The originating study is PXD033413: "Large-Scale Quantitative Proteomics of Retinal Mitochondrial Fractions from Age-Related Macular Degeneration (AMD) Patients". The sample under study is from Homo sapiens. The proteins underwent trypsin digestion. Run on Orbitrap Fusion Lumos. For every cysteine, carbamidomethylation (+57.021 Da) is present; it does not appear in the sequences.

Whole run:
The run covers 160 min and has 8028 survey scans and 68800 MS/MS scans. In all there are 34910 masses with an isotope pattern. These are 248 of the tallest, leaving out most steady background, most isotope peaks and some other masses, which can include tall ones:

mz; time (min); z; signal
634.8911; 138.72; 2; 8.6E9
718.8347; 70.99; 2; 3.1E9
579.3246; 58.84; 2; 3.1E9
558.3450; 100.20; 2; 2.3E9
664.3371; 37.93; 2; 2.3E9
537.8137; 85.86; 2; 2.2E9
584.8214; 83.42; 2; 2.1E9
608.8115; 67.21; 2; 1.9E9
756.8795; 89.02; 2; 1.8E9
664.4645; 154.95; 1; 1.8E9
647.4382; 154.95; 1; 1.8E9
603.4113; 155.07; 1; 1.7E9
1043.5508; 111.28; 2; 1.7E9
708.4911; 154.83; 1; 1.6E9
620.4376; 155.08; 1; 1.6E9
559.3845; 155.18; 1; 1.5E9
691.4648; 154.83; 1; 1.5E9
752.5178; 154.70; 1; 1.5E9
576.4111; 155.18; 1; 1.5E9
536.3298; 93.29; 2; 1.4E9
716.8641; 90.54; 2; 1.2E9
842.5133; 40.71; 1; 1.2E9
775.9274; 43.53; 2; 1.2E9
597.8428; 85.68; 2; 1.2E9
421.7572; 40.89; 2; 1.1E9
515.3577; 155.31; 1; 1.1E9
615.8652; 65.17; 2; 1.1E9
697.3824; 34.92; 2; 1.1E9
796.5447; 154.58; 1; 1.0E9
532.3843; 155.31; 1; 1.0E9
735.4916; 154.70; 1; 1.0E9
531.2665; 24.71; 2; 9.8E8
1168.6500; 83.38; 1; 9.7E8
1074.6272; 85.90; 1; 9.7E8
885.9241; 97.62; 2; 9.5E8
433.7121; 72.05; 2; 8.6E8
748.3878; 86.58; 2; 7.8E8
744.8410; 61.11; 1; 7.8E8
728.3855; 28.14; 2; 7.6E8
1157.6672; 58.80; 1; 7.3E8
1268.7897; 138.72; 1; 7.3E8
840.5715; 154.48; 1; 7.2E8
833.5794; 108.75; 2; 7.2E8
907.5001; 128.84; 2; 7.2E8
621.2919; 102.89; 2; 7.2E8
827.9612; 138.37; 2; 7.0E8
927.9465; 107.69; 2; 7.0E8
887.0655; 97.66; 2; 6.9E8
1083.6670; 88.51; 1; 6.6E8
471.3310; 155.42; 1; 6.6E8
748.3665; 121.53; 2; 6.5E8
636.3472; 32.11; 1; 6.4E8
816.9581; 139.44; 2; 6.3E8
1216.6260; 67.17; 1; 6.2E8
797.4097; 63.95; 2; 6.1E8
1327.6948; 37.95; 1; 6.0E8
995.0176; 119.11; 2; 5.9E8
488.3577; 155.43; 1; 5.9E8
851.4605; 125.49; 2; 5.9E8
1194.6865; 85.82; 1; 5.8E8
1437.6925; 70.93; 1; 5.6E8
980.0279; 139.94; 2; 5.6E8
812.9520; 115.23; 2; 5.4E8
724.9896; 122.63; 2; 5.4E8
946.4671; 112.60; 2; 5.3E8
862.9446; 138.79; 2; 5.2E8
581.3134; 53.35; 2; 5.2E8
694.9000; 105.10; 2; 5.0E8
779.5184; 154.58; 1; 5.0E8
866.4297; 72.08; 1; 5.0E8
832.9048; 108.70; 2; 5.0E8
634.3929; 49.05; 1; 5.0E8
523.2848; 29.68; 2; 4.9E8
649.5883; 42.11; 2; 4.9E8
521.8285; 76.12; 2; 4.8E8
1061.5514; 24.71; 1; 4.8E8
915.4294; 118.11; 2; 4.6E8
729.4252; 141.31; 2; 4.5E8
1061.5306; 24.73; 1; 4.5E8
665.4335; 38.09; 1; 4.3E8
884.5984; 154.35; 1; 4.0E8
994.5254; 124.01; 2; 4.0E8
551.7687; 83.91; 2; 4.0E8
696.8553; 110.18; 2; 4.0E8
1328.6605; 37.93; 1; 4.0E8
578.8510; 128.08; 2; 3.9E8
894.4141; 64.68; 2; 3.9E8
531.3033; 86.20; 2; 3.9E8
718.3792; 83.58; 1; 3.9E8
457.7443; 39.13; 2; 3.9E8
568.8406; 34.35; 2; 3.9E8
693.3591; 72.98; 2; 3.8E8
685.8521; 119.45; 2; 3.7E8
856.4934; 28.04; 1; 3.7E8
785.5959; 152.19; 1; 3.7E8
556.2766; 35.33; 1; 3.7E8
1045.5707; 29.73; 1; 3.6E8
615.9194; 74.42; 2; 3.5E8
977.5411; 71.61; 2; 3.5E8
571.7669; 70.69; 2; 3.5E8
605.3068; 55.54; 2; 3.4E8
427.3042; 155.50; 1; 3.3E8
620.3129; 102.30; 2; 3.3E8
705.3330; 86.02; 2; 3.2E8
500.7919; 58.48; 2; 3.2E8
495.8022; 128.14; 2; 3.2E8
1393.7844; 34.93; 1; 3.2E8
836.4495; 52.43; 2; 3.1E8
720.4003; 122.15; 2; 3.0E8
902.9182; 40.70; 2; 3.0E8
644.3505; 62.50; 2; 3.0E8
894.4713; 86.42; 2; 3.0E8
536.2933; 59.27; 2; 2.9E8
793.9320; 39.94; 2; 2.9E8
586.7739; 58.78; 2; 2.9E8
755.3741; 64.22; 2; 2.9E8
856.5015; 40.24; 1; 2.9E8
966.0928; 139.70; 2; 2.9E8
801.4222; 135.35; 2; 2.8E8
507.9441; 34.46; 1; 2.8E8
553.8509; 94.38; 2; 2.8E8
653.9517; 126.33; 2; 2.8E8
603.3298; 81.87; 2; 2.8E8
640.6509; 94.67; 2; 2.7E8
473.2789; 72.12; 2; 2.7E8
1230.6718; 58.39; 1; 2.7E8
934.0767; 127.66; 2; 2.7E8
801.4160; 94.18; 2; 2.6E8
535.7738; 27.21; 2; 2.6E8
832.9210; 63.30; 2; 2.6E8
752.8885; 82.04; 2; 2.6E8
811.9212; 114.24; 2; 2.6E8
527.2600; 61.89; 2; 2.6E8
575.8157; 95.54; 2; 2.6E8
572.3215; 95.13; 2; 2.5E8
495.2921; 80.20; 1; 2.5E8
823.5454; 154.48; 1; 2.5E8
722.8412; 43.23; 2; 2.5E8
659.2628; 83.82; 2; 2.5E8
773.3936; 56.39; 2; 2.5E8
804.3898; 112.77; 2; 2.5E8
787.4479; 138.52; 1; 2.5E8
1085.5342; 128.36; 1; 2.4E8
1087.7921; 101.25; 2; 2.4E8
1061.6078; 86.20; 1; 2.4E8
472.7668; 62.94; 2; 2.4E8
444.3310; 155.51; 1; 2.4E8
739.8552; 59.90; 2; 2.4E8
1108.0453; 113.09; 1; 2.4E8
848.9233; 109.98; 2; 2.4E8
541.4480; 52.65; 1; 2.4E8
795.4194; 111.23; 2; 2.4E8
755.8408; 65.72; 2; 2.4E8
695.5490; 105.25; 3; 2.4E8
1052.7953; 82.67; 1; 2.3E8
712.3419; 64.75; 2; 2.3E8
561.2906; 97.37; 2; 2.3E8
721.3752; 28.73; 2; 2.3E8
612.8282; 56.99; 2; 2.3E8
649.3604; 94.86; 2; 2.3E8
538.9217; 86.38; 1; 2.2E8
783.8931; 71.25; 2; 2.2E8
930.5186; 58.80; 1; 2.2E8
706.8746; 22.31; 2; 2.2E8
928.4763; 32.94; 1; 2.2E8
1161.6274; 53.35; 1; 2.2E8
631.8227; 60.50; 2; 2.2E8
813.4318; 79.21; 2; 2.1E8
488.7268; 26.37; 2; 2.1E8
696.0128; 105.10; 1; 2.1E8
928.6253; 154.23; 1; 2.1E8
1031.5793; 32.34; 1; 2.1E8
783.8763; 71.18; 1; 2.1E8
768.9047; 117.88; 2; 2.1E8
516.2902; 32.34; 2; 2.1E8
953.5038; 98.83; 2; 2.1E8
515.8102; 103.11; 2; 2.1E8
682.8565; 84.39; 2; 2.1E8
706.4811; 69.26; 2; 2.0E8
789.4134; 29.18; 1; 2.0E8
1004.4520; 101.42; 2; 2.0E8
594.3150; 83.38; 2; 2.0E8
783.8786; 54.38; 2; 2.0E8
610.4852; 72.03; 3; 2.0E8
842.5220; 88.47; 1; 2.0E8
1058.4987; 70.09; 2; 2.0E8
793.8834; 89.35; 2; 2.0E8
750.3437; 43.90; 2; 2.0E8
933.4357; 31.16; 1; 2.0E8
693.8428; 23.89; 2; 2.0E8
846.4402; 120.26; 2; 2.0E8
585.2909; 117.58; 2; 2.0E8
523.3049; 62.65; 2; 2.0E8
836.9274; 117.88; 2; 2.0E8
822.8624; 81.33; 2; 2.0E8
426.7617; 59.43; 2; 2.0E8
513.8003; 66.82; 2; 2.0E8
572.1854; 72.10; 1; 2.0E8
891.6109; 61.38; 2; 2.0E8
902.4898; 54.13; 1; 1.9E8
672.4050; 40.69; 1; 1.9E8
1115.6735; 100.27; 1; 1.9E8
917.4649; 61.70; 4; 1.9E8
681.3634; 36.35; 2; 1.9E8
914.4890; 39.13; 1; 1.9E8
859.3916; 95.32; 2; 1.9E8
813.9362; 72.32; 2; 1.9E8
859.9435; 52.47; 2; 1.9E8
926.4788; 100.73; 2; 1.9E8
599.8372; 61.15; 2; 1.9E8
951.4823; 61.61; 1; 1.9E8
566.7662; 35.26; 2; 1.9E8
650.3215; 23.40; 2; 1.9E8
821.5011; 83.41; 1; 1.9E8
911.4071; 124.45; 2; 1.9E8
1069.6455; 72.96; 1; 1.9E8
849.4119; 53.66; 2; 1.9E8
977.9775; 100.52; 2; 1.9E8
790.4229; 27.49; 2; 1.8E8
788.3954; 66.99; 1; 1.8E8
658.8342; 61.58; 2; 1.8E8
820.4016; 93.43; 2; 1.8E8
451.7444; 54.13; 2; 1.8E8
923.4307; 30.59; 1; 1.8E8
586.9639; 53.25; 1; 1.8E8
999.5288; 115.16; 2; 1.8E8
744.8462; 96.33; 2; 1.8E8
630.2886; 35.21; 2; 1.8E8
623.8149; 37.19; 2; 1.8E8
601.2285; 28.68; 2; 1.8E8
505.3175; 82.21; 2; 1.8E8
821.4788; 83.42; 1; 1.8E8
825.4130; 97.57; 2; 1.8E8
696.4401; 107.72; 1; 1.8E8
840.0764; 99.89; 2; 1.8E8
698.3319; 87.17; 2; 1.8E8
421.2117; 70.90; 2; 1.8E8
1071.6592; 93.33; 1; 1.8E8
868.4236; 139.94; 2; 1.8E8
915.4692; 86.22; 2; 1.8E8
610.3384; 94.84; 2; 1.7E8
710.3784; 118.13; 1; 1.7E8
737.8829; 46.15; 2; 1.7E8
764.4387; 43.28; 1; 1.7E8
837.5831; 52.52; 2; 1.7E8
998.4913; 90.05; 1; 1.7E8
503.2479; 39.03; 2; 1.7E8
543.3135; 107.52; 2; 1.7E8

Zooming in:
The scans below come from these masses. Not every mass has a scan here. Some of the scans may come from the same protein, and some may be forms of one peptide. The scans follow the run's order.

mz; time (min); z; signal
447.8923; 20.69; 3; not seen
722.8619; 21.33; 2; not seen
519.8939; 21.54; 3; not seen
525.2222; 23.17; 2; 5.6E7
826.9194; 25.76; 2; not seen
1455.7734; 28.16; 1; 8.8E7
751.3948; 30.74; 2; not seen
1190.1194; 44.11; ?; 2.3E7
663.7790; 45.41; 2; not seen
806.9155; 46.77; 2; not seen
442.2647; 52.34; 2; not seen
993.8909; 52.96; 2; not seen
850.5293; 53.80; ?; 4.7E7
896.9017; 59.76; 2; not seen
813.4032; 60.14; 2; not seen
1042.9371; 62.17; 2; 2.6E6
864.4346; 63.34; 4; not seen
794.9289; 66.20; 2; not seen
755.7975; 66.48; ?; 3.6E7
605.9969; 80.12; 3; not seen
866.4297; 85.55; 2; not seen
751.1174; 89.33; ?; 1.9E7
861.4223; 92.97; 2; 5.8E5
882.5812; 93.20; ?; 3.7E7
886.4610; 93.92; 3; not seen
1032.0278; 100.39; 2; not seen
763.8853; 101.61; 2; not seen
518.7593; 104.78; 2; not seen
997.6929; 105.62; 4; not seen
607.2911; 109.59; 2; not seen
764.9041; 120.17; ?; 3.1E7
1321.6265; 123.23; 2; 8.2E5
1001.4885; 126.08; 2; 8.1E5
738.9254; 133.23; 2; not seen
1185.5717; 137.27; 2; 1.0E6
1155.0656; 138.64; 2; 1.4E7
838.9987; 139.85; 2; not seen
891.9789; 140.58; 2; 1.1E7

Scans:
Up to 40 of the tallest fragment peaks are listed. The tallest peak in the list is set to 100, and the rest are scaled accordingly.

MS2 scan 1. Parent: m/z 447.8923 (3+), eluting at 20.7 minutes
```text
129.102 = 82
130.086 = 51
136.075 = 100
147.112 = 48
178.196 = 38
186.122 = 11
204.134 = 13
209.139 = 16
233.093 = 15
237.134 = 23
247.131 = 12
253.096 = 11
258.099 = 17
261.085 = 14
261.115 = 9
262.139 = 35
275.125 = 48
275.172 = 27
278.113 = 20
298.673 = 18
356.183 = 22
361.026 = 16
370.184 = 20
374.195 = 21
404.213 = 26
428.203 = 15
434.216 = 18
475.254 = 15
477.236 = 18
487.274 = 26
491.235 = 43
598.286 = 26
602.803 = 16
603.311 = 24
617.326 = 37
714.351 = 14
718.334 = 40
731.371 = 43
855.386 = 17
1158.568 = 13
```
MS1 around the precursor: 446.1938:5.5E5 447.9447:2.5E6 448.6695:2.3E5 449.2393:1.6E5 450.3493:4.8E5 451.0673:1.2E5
Proposed peptide: HHVLHDQNVDK (prob. 0.99)
Source protein: 2-oxoglutarate dehydrogenase complex component E1 (OGDH, Q02218)
Peaks accounted for: 147.112 is y1 +K | 262.139 is y2 +D | 475.254 is y4 +NV | 603.311 is y5 +Q | 718.334 is y6 +D | 855.386 is y7 +H | 428.203 is y7++ | 602.803 is y10++ +HVL | 275.125 is b2 +HH | 374.195 is b3 +V | 487.274 is b4 +L | 370.184 is b6++ +HD | 434.216 is b7++ +Q | 491.235 is b8++ +N | 598.286 is b10++ +VD | 129.102 is y1-H2O | 130.086 is y1-NH3 | 356.183 is b3-H2O | 247.131 is a2 | 209.139 is int HV-CO | 237.134 is int HV

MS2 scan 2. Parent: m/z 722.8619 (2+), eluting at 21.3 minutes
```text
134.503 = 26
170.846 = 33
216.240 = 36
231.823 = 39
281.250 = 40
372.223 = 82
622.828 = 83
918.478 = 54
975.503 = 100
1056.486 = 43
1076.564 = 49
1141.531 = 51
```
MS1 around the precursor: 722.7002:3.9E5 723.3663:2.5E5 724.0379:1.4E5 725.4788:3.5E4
Proposed peptide: EAPATGPSPQHPQK (prob. 0.90)
Source protein: Sharpin (SHARPIN, Q9H0F6)
Peaks accounted for: 372.223 is y3 +PQK | 918.478 is y8 | 975.503 is y9 +G | 1076.564 is y10 +T | 622.828 is y12++ +PA | 1056.486 is b11-NH3

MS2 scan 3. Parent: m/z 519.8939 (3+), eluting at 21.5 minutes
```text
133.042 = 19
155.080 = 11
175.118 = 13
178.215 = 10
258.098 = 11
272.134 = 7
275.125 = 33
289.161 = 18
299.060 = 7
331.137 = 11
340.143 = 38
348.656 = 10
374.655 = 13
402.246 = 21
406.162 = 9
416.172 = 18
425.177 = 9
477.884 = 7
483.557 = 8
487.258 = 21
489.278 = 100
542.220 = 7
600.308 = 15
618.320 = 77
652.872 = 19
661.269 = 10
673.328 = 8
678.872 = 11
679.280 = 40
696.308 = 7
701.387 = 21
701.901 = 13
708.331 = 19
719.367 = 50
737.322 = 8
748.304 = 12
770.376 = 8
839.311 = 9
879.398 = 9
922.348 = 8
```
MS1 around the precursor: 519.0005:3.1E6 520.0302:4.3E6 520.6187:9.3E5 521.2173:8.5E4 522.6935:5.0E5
Proposed peptide: HHTTSDCTESLNR (prob. 0.99)
Source protein: Visual pigment-like receptor peropsin (RRH, O14718)
Peaks accounted for: 175.118 is y1 +R | 289.161 is y2 +N | 402.246 is y3 +L | 489.278 is y4 +S | 618.320 is y5 +E | 719.367 is y6 +T | 879.398 is y7 +C | 275.125 is b2 +HH | 679.280 is b6 | 340.143 is b6++ | 839.311 is b7 +C | 272.134 is y2-NH3 | 600.308 is y5-H2O | 661.269 is b6-H2O | 331.137 is b6-H2O++ | 922.348 is b8-H2O | 133.042 is Imm-C(cam)

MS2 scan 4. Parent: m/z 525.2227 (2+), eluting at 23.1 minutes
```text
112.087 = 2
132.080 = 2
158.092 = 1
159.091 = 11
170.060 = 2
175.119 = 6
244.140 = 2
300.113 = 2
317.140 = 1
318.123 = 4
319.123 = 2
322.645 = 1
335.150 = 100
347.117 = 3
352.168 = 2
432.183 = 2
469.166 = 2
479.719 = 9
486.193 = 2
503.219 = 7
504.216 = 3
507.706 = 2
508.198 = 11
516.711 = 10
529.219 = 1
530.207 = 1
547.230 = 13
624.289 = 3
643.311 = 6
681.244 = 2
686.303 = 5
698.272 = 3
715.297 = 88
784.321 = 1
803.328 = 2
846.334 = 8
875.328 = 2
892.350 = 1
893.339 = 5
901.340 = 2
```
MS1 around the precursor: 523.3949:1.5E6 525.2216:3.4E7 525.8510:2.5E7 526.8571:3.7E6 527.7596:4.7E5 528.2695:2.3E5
Proposed peptide: WCRPDCR (prob. 0.99)
Source protein: Keratin-associated protein 1-1 (KRTAP1-1, Q07627) (or a close relative), a common contaminant
Peaks accounted for: 175.119 is y1 +R | 335.150 is y2 +C | 547.230 is y4 +PD | 352.168 is y5++ +R | 432.183 is y6++ +C | 347.117 is b2 +WC | 503.219 is b3 +R | 715.297 is b5 +PD | 875.328 is b6 +C | 158.092 is y1-NH3 | 317.140 is y2-H2O | 318.123 is y2-NH3 | 529.219 is y4-H2O | 530.207 is y4-NH3 | 686.303 is y5-NH3 | 846.334 is y6-NH3 | 486.193 is b3-NH3 | 698.272 is b5-NH3 | 319.123 is a2 | 516.711 is parent-NH3++ | 112.087 is Imm-R-NH3 | 159.091 is Imm-W

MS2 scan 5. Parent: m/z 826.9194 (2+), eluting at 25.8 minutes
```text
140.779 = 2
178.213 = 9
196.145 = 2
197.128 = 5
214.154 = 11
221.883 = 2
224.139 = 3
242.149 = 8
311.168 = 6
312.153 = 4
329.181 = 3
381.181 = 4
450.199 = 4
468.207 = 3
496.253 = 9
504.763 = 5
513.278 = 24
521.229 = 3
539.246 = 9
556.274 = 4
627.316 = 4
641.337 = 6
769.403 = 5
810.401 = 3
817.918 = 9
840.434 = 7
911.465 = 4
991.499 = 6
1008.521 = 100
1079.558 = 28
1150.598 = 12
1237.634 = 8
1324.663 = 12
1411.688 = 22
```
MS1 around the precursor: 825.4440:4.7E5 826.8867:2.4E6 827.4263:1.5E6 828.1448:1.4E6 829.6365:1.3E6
Proposed peptide: QLSSSAAPAAQQPPGSR (prob. 0.99)
Source protein: Two pore channel protein 1 (TPCN1, Q9ULQ1)
Peaks accounted for: 513.278 is y5 | 641.337 is y6 +Q | 769.403 is y7 +Q | 840.434 is y8 +A | 911.465 is y9 +A | 1008.521 is y10 +P | 504.763 is y10++ | 1079.558 is y11 +A | 1150.598 is y12 +A | 1324.663 is y14 +SS | 1411.688 is y15 +S | 242.149 is b2 +QL | 329.181 is b3 +S | 1237.634 is b13 | 496.253 is y5-NH3 | 991.499 is y10-NH3 | 224.139 is b2-H2O | 311.168 is b3-H2O | 312.153 is b3-NH3 | 556.274 is b6-H2O | 627.316 is b7-H2O | 214.154 is a2 | 817.918 is parent-H2O++

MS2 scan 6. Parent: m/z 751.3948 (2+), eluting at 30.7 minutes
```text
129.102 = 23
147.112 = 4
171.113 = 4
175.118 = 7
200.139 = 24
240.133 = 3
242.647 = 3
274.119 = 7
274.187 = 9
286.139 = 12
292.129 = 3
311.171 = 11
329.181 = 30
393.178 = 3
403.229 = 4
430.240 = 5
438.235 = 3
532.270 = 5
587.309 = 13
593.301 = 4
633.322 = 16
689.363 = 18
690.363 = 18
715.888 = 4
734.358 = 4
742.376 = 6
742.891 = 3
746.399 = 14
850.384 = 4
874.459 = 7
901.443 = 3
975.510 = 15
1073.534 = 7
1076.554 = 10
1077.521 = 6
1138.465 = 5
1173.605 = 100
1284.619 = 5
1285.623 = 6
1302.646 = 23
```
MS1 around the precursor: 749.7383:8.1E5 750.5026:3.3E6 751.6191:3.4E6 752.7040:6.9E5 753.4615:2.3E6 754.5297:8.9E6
Proposed peptide: AKEPTTQITEEVR (prob. 0.99)
Source protein: Inositol 1,4,5-trisphosphate-gated calcium channel ITPR1 (ITPR1, Q14643)
Peaks accounted for: 175.118 is y1 +R | 274.187 is y2 +V | 403.229 is y3 +E | 532.270 is y4 +E | 633.322 is y5 +T | 746.399 is y6 +I | 874.459 is y7 +Q | 975.510 is y8 +T | 1076.554 is y9 +T | 1173.605 is y10 +P | 587.309 is y10++ | 1302.646 is y11 +E | 200.139 is b2 +AK | 329.181 is b3 +E | 1285.623 is y11-NH3 | 311.171 is b3-H2O | 742.891 is parent-NH3++

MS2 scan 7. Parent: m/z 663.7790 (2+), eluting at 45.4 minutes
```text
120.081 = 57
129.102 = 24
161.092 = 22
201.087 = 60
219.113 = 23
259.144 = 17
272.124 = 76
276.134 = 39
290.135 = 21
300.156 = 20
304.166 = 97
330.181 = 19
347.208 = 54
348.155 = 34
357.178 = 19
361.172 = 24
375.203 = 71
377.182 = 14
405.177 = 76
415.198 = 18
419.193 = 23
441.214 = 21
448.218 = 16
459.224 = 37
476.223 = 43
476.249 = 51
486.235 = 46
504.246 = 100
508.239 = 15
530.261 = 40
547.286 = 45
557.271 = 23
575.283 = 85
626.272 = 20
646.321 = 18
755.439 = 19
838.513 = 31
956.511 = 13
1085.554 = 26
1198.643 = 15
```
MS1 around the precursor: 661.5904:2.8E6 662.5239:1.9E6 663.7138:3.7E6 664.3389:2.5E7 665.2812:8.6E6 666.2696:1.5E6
Proposed peptide: IDDNGWGCAYR (prob. 0.60)
Source protein: Ufm1-specific protease 2 (UFSP2, Q9NUQ7), if the peptide is right
Peaks accounted for: 626.272 is y5

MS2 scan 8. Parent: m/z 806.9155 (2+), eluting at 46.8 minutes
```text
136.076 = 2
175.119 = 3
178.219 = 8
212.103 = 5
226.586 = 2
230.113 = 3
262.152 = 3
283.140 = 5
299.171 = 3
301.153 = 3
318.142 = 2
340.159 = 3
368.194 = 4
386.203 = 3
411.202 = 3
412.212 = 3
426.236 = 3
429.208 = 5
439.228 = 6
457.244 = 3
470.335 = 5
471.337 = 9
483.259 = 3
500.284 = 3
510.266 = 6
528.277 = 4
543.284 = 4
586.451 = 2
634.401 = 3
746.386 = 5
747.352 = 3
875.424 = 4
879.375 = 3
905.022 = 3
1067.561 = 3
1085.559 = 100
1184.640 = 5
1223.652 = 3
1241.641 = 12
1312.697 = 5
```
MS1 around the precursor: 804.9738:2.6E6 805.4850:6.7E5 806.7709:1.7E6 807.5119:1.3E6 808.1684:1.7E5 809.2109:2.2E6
Proposed peptide: AASAAGVPLEASGEQVR (prob. 0.99)
Source protein: Centrosomal protein of 170 kDa protein B (CEP170B, Q9Y4F5)
Peaks accounted for: 175.119 is y1 +R | 746.386 is y7 | 875.424 is y8 +E | 1085.559 is y10 +PL | 543.284 is y10++ | 1184.640 is y11 +V | 1241.641 is y12 +G | 1312.697 is y13 +A | 230.113 is b3 +AAS | 301.153 is b4 +A | 429.208 is b6 +AG | 528.277 is b7 +V | 1067.561 is y10-H2O | 1223.652 is y12-H2O | 212.103 is b3-H2O | 283.140 is b4-H2O | 411.202 is b6-H2O | 510.266 is b7-H2O | 500.284 is a7 | 299.171 is int AAGV

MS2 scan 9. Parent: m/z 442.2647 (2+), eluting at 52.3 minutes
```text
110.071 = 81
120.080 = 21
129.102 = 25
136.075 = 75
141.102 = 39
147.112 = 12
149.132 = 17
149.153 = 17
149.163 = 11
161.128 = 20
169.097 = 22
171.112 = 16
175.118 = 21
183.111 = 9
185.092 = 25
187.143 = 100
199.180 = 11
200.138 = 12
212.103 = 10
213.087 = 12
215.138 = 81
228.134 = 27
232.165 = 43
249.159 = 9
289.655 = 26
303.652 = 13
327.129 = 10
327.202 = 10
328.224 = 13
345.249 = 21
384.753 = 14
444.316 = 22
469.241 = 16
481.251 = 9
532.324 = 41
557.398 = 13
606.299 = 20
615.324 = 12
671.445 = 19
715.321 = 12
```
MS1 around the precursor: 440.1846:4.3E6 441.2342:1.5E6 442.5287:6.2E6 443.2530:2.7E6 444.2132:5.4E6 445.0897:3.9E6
Proposed peptide: [Gln->pyro-Glu]-QSQLLALK (prob. 0.90)
Source protein: CDK5 regulatory subunit-associated protein 3 (CDK5RAP3, Q96JB5)
Peaks accounted for: 147.112 is y1 +K | 444.316 is y4 +LAL | 557.398 is y5 +L | 327.129 is b3 +[Gln->pyro-Glu]-QSQ | 129.102 is y1-H2O

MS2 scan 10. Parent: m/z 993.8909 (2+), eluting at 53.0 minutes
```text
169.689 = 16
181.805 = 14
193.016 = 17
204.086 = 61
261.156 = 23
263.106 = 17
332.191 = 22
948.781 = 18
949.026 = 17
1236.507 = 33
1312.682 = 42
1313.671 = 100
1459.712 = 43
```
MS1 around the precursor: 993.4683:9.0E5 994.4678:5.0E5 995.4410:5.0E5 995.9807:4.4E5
Proposed peptide: DFDQNMNDSCEDALANK (prob. 0.90)
Source protein: Centrosomal protein of 170 kDa protein B (CEP170B, Q9Y4F5)
Peaks accounted for: 261.156 is y2 +NK | 332.191 is y3 +A | 1236.507 is y11 | 263.106 is b2 +DF

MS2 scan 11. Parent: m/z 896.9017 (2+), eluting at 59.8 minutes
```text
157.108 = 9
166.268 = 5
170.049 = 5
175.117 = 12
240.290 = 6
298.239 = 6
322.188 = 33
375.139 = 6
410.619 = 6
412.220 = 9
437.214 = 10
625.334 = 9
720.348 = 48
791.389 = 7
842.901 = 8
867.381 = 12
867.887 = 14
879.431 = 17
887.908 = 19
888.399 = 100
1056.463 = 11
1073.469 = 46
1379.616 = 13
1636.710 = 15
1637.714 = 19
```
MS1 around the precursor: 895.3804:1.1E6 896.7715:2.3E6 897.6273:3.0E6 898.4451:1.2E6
Proposed peptide: RPCPFWNDISQCGR (prob. 0.90)
Source protein: ERO1-like protein alpha (ERO1A, Q96HE7)
Peaks accounted for: 175.117 is y1 +R | 720.348 is y6 | 1379.616 is y11 | 1636.710 is y13 +PC | 1073.469 is b8 | 157.108 is y1-H2O | 375.139 is y3-NH3 | 887.908 is parent-H2O++ | 888.399 is parent-NH3++ | 1637.714 is y13 iso1

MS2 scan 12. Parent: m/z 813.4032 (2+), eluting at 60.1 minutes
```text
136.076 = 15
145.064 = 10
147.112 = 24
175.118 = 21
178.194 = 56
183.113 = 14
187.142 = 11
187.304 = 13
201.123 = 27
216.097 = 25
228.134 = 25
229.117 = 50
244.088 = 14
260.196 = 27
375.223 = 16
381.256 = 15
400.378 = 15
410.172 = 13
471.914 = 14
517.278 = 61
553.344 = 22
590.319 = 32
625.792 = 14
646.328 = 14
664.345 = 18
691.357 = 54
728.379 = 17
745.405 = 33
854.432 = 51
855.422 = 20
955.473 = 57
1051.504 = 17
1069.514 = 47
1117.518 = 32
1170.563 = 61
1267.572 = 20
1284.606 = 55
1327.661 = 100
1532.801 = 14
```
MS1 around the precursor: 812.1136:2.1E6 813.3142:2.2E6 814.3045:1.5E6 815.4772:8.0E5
Proposed peptide: LDINTNTYTSQDLK (prob. 0.99)
Source protein: Nucleotide exchange factor SIL1 (SIL1, Q9H173)
Peaks accounted for: 147.112 is y1 +K | 260.196 is y2 +L | 375.223 is y3 +D | 590.319 is y5 +SQ | 691.357 is y6 +T | 854.432 is y7 +Y | 955.473 is y8 +T | 1069.514 is y9 +N | 1170.563 is y10 +T | 1284.606 is y11 +N | 229.117 is b2 +LD | 1051.504 is y9-H2O | 1267.572 is y11-NH3 | 201.123 is a2 | 216.097 is int NT | 228.134 is int IN | 136.076 is Imm-Y

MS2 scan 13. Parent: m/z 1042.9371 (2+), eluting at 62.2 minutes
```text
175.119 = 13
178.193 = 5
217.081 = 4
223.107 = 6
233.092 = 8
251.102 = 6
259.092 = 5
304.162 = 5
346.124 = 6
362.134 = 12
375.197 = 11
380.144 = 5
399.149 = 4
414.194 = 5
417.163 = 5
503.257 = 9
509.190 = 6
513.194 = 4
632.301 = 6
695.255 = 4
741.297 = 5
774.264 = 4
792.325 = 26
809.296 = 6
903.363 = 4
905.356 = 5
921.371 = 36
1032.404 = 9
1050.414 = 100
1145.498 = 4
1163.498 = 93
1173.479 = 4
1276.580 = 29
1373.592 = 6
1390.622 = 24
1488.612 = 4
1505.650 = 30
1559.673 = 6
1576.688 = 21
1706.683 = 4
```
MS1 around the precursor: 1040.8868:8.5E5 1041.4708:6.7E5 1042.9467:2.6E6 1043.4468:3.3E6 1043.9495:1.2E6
Proposed peptide: YSEEAN[Deamidated]NLIEECEQAER (prob. 0.99)
Source protein: ERO1-like protein alpha (ERO1A, Q96HE7)
Peaks accounted for: 175.119 is y1 +R | 304.162 is y2 +E | 375.197 is y3 +A | 503.257 is y4 +Q | 632.301 is y5 +E | 792.325 is y6 +C | 921.371 is y7 +E | 1050.414 is y8 +E | 1163.498 is y9 +I | 1276.580 is y10 +L | 1390.622 is y11 +N | 1505.650 is y12 +N[Deamidated] | 1576.688 is y13 +A | 251.102 is b2 +YS | 380.144 is b3 +E | 509.190 is b4 +E | 695.255 is b6 +AN[Deamidated] | 809.296 is b7 +N | 903.363 is y7-H2O | 1032.404 is y8-H2O | 1145.498 is y9-H2O | 1373.592 is y11-NH3 | 1488.612 is y12-NH3 | 1559.673 is y13-NH3 | 233.092 is b2-H2O | 362.134 is b3-H2O | 905.356 is b8-NH3 | 223.107 is a2 | 217.081 is int SE | 259.092 is int EE | 346.124 is int SEE | 417.163 is int SEEA

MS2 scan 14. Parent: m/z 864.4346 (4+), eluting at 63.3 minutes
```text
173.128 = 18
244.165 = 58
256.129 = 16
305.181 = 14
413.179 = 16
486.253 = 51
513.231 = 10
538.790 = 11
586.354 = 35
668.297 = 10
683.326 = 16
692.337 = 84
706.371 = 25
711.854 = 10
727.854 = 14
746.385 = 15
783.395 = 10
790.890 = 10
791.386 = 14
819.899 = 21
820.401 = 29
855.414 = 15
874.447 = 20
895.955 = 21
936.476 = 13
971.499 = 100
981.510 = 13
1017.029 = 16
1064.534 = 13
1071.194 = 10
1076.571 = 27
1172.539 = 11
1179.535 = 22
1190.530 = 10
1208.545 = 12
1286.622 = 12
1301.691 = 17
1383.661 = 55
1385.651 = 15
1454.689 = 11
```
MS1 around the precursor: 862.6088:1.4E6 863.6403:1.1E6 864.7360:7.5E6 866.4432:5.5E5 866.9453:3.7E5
Proposed peptide: unknown

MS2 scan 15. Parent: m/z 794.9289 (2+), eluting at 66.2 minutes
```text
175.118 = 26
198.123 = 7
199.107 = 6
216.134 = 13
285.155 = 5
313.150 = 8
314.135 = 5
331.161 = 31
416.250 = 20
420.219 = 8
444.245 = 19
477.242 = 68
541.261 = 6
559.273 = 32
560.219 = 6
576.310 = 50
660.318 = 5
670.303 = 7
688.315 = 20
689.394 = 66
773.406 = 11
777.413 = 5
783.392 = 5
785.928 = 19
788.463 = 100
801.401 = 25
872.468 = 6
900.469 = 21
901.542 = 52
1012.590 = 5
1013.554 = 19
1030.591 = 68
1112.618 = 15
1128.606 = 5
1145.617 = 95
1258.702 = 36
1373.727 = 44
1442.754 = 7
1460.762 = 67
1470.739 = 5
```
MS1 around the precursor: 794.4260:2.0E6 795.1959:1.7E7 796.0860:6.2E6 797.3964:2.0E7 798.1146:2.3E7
Proposed peptide: KSDIDEIVLVGGSTR (prob. 0.99)
Source protein: Endoplasmic reticulum chaperone BiP (HSPA5, P11021)
Peaks accounted for: 175.118 is y1 +R | 420.219 is y4 +GST | 477.242 is y5 +G | 576.310 is y6 +V | 689.394 is y7 +L | 788.463 is y8 +V | 901.542 is y9 +I | 1030.591 is y10 +E | 1145.617 is y11 +D | 1258.702 is y12 +I | 1373.727 is y13 +D | 1460.762 is y14 +S | 216.134 is b2 +KS | 331.161 is b3 +D | 444.245 is b4 +I | 559.273 is b5 +D | 688.315 is b6 +E | 801.401 is b7 +I | 900.469 is b8 +V | 1013.554 is b9 +L | 1112.618 is b10 +V | 1442.754 is y14-H2O | 198.123 is b2-H2O | 199.107 is b2-NH3 | 313.150 is b3-H2O | 314.135 is b3-NH3 | 541.261 is b5-H2O | 670.303 is b6-H2O | 783.392 is b7-H2O | 416.250 is a4 | 660.318 is a6 | 773.406 is a7 | 872.468 is a8 | 785.928 is parent-H2O++

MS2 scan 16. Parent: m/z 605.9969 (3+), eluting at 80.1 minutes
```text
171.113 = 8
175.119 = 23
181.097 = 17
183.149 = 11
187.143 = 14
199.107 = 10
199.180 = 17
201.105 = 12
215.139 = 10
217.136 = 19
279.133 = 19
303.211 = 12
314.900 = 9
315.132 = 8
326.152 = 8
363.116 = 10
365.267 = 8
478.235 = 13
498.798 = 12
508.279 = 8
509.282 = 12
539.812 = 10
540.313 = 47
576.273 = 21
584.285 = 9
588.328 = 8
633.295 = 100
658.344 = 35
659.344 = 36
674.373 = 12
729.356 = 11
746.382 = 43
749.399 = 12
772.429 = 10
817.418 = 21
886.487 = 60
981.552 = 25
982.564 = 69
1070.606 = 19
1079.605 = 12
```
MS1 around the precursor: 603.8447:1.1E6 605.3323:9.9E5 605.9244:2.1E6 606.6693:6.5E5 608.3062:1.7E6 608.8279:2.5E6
Proposed peptide: KIEITSVDLALGNETGR (prob. 0.90)
Source protein: Trafficking protein particle complex subunit 11 (TRAPPC11, Q7Z392)
Peaks accounted for: 175.119 is y1 +R | 576.273 is y5 | 633.295 is y6 +G | 746.382 is y7 +L | 817.418 is y8 +A | 886.487 is b8 | 1070.606 is b10 +LA | 729.356 is y7-NH3 | 981.552 is b9-H2O | 171.113 is int LG | 187.143 is int IT-CO | 215.139 is int IT

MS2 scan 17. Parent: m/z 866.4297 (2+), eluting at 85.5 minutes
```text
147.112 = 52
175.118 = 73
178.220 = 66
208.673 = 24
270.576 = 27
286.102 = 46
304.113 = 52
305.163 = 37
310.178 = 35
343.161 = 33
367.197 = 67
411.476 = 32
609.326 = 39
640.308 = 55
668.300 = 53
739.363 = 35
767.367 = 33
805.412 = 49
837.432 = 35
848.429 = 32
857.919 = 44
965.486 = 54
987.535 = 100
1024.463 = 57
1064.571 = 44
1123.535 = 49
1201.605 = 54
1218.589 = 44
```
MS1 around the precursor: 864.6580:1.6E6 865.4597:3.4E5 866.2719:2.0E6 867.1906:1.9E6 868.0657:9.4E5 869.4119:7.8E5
Proposed peptide: SSELNHVQEVLEGYK (prob. 0.99)
Peaks accounted for: 147.112 is y1 +K | 310.178 is y2 +Y | 367.197 is y3 +G | 609.326 is y5 +LE | 837.432 is y7 +EV | 965.486 is y8 +Q | 1064.571 is y9 +V | 1201.605 is y10 +H | 304.113 is b3 +SSE | 668.300 is b6 +LNH | 767.367 is b7 +V | 1024.463 is b9 +QE | 1123.535 is b10 +V | 286.102 is b3-H2O | 1218.589 is b11-H2O | 640.308 is a6 | 857.919 is parent-NH3++

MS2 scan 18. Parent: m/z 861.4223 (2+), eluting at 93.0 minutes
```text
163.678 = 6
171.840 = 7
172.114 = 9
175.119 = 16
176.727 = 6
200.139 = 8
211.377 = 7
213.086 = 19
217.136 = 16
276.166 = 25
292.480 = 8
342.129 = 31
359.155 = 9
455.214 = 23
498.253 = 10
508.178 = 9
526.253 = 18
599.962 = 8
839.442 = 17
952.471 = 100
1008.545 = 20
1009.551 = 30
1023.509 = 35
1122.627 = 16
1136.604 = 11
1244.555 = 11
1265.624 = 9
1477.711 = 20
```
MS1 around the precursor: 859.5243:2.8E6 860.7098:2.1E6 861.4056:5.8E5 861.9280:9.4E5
Proposed peptide: MIPDELAPTYSLDTR (prob. 0.99)
Source protein: Echinoderm microtubule-associated protein-like 2 (EML2, O95834)
Peaks accounted for: 175.119 is y1 +R | 276.166 is y2 +T | 952.471 is y8 | 1023.509 is y9 +A | 1265.624 is y11 +EL | 1477.711 is y13 +PD | 217.136 is a2 | 213.086 is int PD | 342.129 is int PDE | 455.214 is int IPDE | 526.253 is int PDELA

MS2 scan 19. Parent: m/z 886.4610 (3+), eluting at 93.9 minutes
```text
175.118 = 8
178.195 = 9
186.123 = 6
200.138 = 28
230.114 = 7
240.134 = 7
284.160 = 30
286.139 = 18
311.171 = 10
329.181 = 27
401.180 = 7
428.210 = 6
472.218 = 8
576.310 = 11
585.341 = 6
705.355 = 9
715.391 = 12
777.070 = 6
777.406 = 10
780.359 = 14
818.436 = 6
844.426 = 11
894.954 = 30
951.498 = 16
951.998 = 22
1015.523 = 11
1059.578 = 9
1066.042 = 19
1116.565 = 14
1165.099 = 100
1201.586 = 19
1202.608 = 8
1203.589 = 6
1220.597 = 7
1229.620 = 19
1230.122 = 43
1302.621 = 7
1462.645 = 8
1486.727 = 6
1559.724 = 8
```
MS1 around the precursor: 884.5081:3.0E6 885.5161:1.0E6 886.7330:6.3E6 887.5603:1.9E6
Against scan 6, this peptide measures about 1155.59 Da heavier. The peaks in common include that scan's b2, b3 and y1. Shifted by that mass, divided by the ion's charge: that scan's y10++ to 1165.099 (y21++ here).
Proposed peptide: AKEPTTQITEEVRDQLLEASAATR (prob. 0.99)
Source protein: Inositol 1,4,5-trisphosphate-gated calcium channel ITPR1 (ITPR1, Q14643)
Peaks accounted for: 175.118 is y1 +R | 576.310 is y6 | 705.355 is y7 +E | 818.436 is y8 +L | 1059.578 is y10 +QL | 715.391 is y13++ +VRD | 844.426 is y15++ +EE | 894.954 is y16++ +T | 951.498 is y17++ +I | 1015.523 is y18++ +Q | 1066.042 is y19++ +T | 1116.565 is y20++ +T | 1165.099 is y21++ +P | 777.070 is y21+++ | 1229.620 is y22++ +E | 200.138 is b2 +AK | 329.181 is b3 +E | 1220.597 is y22-H2O++ | 311.171 is b3-H2O | 230.114 is int TQ | 428.210 is int PTTQ | 777.406 is y21+++ iso1 | 951.998 is y17++ iso1 | 1230.122 is y22++ iso1

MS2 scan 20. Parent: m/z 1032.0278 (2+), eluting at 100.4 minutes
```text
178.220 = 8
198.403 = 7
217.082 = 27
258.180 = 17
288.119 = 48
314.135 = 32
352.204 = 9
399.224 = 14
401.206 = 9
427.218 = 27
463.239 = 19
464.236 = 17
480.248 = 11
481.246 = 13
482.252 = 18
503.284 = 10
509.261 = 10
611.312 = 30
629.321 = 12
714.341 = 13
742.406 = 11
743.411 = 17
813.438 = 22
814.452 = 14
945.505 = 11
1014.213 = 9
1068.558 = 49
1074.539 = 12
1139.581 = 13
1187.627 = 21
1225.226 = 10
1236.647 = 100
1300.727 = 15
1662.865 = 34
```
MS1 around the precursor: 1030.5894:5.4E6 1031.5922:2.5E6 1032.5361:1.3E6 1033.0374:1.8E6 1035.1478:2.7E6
Proposed peptide: unknown

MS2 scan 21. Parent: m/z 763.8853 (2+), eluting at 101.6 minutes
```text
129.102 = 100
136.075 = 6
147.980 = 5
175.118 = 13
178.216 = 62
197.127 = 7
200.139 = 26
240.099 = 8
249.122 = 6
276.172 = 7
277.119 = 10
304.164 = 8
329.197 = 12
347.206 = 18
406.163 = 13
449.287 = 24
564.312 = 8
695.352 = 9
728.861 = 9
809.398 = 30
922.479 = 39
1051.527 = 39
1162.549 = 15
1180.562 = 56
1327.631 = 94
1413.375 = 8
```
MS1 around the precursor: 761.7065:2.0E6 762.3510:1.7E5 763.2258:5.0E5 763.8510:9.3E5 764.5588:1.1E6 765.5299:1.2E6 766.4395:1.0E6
Proposed peptide: AKFEELNMD[Methyl]LFR (prob. 0.30); AKFEELNMDLFR[Methyl] (prob. 0.15)
Source protein: Endoplasmic reticulum chaperone BiP (HSPA5, P11021), if the peptide is right
Peaks accounted for (best match): 175.118 is y1 +R | 564.312 is y4 +D[Methyl]LF | 695.352 is y5 +M | 809.398 is y6 +N | 922.479 is y7 +L | 1051.527 is y8 +E | 1180.562 is y9 +E | 1327.631 is y10 +F | 200.139 is b2 +AK | 347.206 is b3 +F | 1162.549 is y9-H2O | 329.197 is b3-H2O | 249.122 is int FE-CO | 276.172 is int KF | 277.119 is int FE | 406.163 is int FEE

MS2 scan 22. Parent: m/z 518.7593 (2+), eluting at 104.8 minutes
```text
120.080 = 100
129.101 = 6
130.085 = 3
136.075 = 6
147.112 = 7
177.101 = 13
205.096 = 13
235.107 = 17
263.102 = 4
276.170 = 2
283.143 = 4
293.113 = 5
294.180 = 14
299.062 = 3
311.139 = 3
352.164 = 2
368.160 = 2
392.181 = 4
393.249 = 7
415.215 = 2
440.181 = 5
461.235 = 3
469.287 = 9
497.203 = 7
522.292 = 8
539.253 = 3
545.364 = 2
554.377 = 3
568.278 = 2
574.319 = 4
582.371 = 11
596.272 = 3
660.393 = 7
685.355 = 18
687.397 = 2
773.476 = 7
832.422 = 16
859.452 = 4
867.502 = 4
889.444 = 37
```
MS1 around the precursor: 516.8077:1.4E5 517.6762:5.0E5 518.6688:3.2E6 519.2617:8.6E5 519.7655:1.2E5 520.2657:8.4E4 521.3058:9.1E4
Proposed peptide: FGFYEVFK (prob. 0.99)
Source protein: Solute carrier family 25 member 3 (SLC25A3, Q00325)
Peaks accounted for: 147.112 is y1 +K | 294.180 is y2 +F | 393.249 is y3 +V | 522.292 is y4 +E | 685.355 is y5 +Y | 832.422 is y6 +F | 889.444 is y7 +G | 205.096 is b2 +FG | 352.164 is b3 +F | 129.101 is y1-H2O | 130.085 is y1-NH3 | 276.170 is y2-H2O | 177.101 is a2 | 283.143 is int FY-CO | 293.113 is int YE | 311.139 is int FY | 368.160 is int GFY | 392.181 is int YEV | 440.181 is int FYE | 497.203 is int GFYE | 539.253 is int FYEV | 120.080 is Imm-F | 136.075 is Imm-Y

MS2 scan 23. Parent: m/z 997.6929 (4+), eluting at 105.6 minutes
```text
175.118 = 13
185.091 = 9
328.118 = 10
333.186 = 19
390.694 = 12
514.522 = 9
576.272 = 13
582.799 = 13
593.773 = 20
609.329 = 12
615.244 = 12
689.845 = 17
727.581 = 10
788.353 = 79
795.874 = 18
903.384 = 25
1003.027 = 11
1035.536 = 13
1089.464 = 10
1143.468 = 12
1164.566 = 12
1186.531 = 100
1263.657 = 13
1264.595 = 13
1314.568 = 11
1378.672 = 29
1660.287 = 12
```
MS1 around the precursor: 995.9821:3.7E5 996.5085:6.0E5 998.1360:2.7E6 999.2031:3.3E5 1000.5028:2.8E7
Proposed peptide: HLATGHYLAAEVDPDFEEECLEFQPSVDPDQDASR (prob. 0.90)
Source protein: Inositol 1,4,5-trisphosphate-gated calcium channel ITPR1 (ITPR1, Q14643)
Peaks accounted for: 175.118 is y1 +R | 333.186 is y3 +AS | 576.272 is y5 +QD | 788.353 is y7 +PD | 903.384 is y8 +D | 1089.464 is y10 +SV | 1186.531 is y11 +P | 593.773 is y11++ | 1314.568 is y12 +Q | 390.694 is b7++ | 1035.536 is b10 +LAA | 1164.566 is b11 +E | 582.799 is b11++ | 1263.657 is b12 +V | 1378.672 is b13 +D | 689.845 is b13++ | 795.874 is b15++ +PD | 185.091 is int PS

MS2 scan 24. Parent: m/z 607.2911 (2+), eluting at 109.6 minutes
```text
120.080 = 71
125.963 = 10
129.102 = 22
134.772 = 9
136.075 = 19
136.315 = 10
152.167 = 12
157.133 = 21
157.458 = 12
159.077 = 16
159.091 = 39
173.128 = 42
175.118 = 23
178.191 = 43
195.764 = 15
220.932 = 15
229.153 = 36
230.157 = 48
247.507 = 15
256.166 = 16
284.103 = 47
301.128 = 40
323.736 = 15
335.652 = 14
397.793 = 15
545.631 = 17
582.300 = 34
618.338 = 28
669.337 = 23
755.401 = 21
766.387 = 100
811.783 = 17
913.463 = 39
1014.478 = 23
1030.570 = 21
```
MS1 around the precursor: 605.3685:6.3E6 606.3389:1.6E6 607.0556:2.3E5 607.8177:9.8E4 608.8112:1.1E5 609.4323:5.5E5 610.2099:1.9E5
Proposed peptide: WNFPSPFYR (prob. 0.99)
Source protein: Tartrate-resistant acid phosphatase type 5 (ACP5, P13686)
Peaks accounted for: 175.118 is y1 +R | 582.300 is y4 +PFY | 669.337 is y5 +S | 766.387 is y6 +P | 913.463 is y7 +F | 301.128 is b2 +WN | 284.103 is b2-NH3 | 120.080 is Imm-F | 136.075 is Imm-Y | 159.091 is Imm-W

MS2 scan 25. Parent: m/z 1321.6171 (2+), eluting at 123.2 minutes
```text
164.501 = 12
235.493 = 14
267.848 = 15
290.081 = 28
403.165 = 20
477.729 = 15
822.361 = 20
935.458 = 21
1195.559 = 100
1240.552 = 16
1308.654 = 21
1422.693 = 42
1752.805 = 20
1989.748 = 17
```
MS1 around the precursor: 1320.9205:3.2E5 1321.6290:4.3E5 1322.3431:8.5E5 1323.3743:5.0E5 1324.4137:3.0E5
Proposed peptide: CELSSSVQTDINLPYLTMDSSGPK (prob. 0.90)
Source protein: Stress-70 protein, mitochondrial (HSPA9, P38646)
Peaks accounted for: 822.361 is y8 | 935.458 is y9 +L | 1195.559 is y11 +PY | 1308.654 is y12 +L | 1422.693 is y13 +N | 290.081 is b2 +CE | 403.165 is b3 +L

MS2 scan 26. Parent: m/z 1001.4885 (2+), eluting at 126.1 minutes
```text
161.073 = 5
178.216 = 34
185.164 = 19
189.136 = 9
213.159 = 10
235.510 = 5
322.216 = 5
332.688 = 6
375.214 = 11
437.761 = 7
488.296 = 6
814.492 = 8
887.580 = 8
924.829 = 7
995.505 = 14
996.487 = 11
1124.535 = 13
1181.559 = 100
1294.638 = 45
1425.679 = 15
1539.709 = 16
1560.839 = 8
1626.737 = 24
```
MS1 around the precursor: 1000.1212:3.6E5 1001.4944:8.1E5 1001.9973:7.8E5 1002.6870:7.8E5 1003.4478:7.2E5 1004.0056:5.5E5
Proposed peptide: VLYSNMLGEENTYLWR[Methyl] (prob. 0.90)
Source protein: Solute carrier family 25 member 3 (SLC25A3, Q00325)
Peaks accounted for: 189.136 is y1 +R[Methyl] | 375.214 is y2 +W | 488.296 is y3 +L | 995.505 is y7 | 1124.535 is y8 +E | 1181.559 is y9 +G | 1294.638 is y10 +L | 1425.679 is y11 +M | 1539.709 is y12 +N | 1626.737 is y13 +S | 213.159 is b2 +VL | 185.164 is a2

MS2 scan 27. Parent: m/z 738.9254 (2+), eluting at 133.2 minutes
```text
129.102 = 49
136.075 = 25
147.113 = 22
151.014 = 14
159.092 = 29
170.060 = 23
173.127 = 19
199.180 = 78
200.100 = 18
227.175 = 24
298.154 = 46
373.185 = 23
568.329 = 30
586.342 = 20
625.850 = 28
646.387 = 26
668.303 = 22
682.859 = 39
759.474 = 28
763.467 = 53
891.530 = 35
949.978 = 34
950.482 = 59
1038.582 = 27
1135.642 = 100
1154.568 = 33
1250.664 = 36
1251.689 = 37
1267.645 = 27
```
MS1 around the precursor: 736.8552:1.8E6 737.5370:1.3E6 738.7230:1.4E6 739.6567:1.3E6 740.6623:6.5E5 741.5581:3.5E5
Proposed peptide: ILDPFQYQLVIK (prob. 0.99)
Source protein: Cytochrome P450 7B1 (CYP7B1, O75881)
Peaks accounted for: 147.113 is y1 +K | 763.467 is y6 | 891.530 is y7 +Q | 1038.582 is y8 +F | 1135.642 is y9 +P | 568.329 is y9++ | 1250.664 is y10 +D | 625.850 is y10++ | 227.175 is b2 +IL | 129.102 is y1-H2O | 199.180 is a2 | 373.185 is int PFQ | 136.075 is Imm-Y

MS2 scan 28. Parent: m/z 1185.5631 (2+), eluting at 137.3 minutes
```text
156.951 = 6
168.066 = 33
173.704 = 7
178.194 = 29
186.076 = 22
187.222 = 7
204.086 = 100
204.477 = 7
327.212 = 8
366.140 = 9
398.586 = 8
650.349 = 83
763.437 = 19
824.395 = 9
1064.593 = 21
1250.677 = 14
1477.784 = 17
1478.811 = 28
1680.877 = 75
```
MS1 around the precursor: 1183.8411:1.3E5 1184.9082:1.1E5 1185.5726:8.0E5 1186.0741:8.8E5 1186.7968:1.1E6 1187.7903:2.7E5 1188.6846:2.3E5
Proposed peptide: LN[Glycan:HexNAc2Hex3]WTSLLPASFTK (prob. 0.90)
Source protein: Neutral cholesterol ester hydrolase 1 (NCEH1, Q6PIU2)
Peaks accounted for: 650.349 is y6 | 763.437 is y7 +L | 1064.593 is y10 +TSL | 1250.677 is y11 +W | 168.066 is ox HexNAc-2H2O | 186.076 is ox HexNAc-H2O | 204.086 is ox HexNAc | 366.140 is ox HexHexNAc | 1477.784 is Y0 | 1680.877 is Y1

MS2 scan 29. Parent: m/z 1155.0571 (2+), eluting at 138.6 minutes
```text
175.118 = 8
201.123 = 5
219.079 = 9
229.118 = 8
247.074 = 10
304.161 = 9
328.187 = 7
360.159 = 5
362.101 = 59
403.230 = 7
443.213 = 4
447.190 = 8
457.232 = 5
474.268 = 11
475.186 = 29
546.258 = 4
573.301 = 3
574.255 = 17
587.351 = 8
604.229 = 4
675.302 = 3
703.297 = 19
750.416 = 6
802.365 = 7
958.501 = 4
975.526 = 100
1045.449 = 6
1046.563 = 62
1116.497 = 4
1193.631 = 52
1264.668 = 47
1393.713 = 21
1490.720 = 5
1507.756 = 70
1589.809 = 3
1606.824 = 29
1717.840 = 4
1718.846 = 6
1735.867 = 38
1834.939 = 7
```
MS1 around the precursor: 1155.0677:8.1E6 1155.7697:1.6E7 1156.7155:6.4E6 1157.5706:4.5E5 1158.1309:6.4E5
Proposed peptide: DMDLVEVNEAFAPQYLAVER (prob. 0.99)
Source protein: 3-ketoacyl-CoA thiolase, mitochondrial (ACAA2, P42765)
Peaks accounted for: 175.118 is y1 +R | 304.161 is y2 +E | 403.230 is y3 +V | 474.268 is y4 +A | 587.351 is y5 +L | 750.416 is y6 +Y | 975.526 is y8 +PQ | 1046.563 is y9 +A | 1193.631 is y10 +F | 1264.668 is y11 +A | 1393.713 is y12 +E | 1507.756 is y13 +N | 1606.824 is y14 +V | 1735.867 is y15 +E | 1834.939 is y16 +V | 247.074 is b2 +DM | 362.101 is b3 +D | 475.186 is b4 +L | 574.255 is b5 +V | 703.297 is b6 +E | 802.365 is b7 +V | 1045.449 is b9 +NE | 1116.497 is b10 +A | 958.501 is y8-NH3 | 1490.720 is y13-NH3 | 1589.809 is y14-NH3 | 1718.846 is y15-NH3 | 219.079 is a2 | 447.190 is a4 | 546.258 is a5 | 675.302 is a6 | 201.123 is int DL-CO | 229.118 is int DL | 328.187 is int DLV | 360.159 is int MDL | 457.232 is int DLVE | 573.301 is int PQYLA

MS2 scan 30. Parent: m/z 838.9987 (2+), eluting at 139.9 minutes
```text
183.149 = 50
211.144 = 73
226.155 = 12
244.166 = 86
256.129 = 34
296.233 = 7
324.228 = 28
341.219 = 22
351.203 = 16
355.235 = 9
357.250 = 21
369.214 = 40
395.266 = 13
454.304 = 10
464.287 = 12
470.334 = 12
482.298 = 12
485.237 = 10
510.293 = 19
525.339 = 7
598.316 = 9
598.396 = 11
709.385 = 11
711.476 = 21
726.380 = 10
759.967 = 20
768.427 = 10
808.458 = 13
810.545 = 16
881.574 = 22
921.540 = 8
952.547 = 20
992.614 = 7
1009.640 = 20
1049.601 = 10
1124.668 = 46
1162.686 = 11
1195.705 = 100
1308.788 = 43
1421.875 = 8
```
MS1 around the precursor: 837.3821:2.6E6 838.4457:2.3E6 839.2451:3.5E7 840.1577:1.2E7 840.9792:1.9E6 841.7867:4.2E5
Proposed peptide: SAPLIADQAVLQLLPK (prob. 0.99)
Source protein: Neutral cholesterol ester hydrolase 1 (NCEH1, Q6PIU2)
Peaks accounted for: 244.166 is y2 +PK | 357.250 is y3 +L | 470.334 is y4 +L | 598.396 is y5 +Q | 711.476 is y6 +L | 810.545 is y7 +V | 881.574 is y8 +A | 1009.640 is y9 +Q | 1124.668 is y10 +D | 1195.705 is y11 +A | 1308.788 is y12 +I | 1421.875 is y13 +L | 759.967 is y14++ +P | 256.129 is b3 +SAP | 369.214 is b4 +L | 482.298 is b5 +I | 226.155 is y2-H2O | 992.614 is y9-NH3 | 351.203 is b4-H2O | 464.287 is b5-H2O | 341.219 is a4 | 454.304 is a5 | 183.149 is int PL-CO | 211.144 is int PL | 324.228 is int PLI | 355.235 is int LQL | 395.266 is int APLI | 510.293 is int PLIAD

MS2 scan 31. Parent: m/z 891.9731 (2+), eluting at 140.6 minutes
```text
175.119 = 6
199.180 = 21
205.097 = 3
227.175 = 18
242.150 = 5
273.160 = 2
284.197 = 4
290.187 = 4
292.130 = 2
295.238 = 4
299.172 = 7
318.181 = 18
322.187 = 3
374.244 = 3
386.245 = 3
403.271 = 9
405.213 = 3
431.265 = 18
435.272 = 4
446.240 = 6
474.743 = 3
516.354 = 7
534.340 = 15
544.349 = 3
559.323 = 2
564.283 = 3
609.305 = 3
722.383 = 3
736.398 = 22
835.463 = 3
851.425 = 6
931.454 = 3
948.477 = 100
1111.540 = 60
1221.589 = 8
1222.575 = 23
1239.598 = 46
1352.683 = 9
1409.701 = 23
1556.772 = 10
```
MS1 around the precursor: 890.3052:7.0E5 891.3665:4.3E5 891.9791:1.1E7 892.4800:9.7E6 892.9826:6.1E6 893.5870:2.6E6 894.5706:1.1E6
Proposed peptide: LLFGIQYPDSDVLFR (prob. 0.99)
Source protein: Cytochrome P450 7B1 (CYP7B1, O75881)
Peaks accounted for: 175.119 is y1 +R | 322.187 is y2 +F | 435.272 is y3 +L | 534.340 is y4 +V | 736.398 is y6 +SD | 851.425 is y7 +D | 948.477 is y8 +P | 474.743 is y8++ | 1111.540 is y9 +Y | 1239.598 is y10 +Q | 1352.683 is y11 +I | 1409.701 is y12 +G | 1556.772 is y13 +F | 227.175 is b2 +LL | 374.244 is b3 +F | 431.265 is b4 +G | 544.349 is b5 +I | 835.463 is b7 +QY | 931.454 is y8-NH3 | 1221.589 is y10-H2O | 1222.575 is y10-NH3 | 199.180 is a2 | 403.271 is a4 | 516.354 is a5 | 205.097 is int FG | 242.150 is int IQ | 292.130 is int QY | 299.172 is int GIQ | 318.181 is int LFG | 405.213 is int IQY | 446.240 is int FGIQ

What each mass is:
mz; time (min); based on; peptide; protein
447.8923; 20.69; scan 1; HHVLHDQNVDK; OGDH
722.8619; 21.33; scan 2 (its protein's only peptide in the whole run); EAPATGPSPQHPQK; SHARPIN (rests on one peptide)
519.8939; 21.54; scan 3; HHTTSDCTESLNR; RRH
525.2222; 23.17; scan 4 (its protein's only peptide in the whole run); WCRPDCR; KRTAP1-1 (or a close relative), a contaminant (rests on one peptide)
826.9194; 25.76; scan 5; QLSSSAAPAAQQPPGSR; TPCN1
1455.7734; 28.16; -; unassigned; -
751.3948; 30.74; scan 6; AKEPTTQITEEVR; ITPR1
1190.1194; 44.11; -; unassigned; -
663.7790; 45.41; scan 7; IDDNGWGCAYR (uncertain); UFSP2, if the peptide is right
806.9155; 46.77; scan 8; AASAAGVPLEASGEQVR; CEP170B
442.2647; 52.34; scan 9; [Gln->pyro-Glu]-QSQLLALK; CDK5RAP3
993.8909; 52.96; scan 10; DFDQNMNDSCEDALANK; CEP170B
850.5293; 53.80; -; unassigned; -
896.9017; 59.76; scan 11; RPCPFWNDISQCGR; ERO1A
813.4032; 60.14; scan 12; LDINTNTYTSQDLK; SIL1
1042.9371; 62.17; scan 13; YSEEAN[Deamidated]NLIEECEQAER; ERO1A
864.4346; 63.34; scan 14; unassigned; -
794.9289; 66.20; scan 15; KSDIDEIVLVGGSTR; HSPA5
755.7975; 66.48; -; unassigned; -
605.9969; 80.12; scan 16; KIEITSVDLALGNETGR; TRAPPC11
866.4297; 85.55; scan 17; SSELNHVQEVLEGYK; -
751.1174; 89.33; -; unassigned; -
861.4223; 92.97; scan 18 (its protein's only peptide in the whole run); MIPDELAPTYSLDTR; EML2 (rests on one peptide)
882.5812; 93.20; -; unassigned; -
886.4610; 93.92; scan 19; AKEPTTQITEEVRDQLLEASAATR; ITPR1
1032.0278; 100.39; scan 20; unassigned; -
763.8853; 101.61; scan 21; AKFEELNMD[Methyl]LFR (only a guess); HSPA5, if the peptide is right
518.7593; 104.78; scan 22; FGFYEVFK; SLC25A3
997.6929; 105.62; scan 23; HLATGHYLAAEVDPDFEEECLEFQPSVDPDQDASR; ITPR1
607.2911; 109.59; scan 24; WNFPSPFYR; ACP5
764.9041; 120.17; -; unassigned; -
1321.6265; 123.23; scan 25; CELSSSVQTDINLPYLTMDSSGPK; HSPA9
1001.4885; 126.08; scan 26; VLYSNMLGEENTYLWR[Methyl]; SLC25A3
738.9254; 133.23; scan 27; ILDPFQYQLVIK; CYP7B1
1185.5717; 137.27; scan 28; LN[Glycan:HexNAc2Hex3]WTSLLPASFTK; NCEH1
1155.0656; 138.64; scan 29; DMDLVEVNEAFAPQYLAVER; ACAA2
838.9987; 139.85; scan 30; SAPLIADQAVLQLLPK; NCEH1
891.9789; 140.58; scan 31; LLFGIQYPDSDVLFR; CYP7B1

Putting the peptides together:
- Scans 6, 19 and 23: 3 peptides of Inositol 1,4,5-trisphosphate-gated calcium channel ITPR1 (ITPR1, Q14643). These scans cover residues 307-341 and 1909-1932 of its 2758 residues.
- Scans 8 and 10: 2 peptides of Centrosomal protein of 170 kDa protein B (CEP170B, Q9Y4F5). These scans cover residues 369-385 and 1405-1421 of its 1589 residues.
- Scans 11 and 13: 2 peptides of ERO1-like protein alpha (ERO1A, Q96HE7). These scans cover residues 83-96 and 120-136 of its 468 residues.
- Scans 22 and 26: 2 peptides of Solute carrier family 25 member 3 (SLC25A3, Q00325). These scans cover residues 138-161 of its 362 residues.
- Scans 27 and 31: 2 peptides of Cytochrome P450 7B1 (CYP7B1, O75881). These scans cover residues 93-104 and 487-501 of its 506 residues.
- Scans 28 and 30: 2 peptides of Neutral cholesterol ester hydrolase 1 (NCEH1, Q6PIU2). These scans cover residues 286-298 and 324-339 of its 408 residues.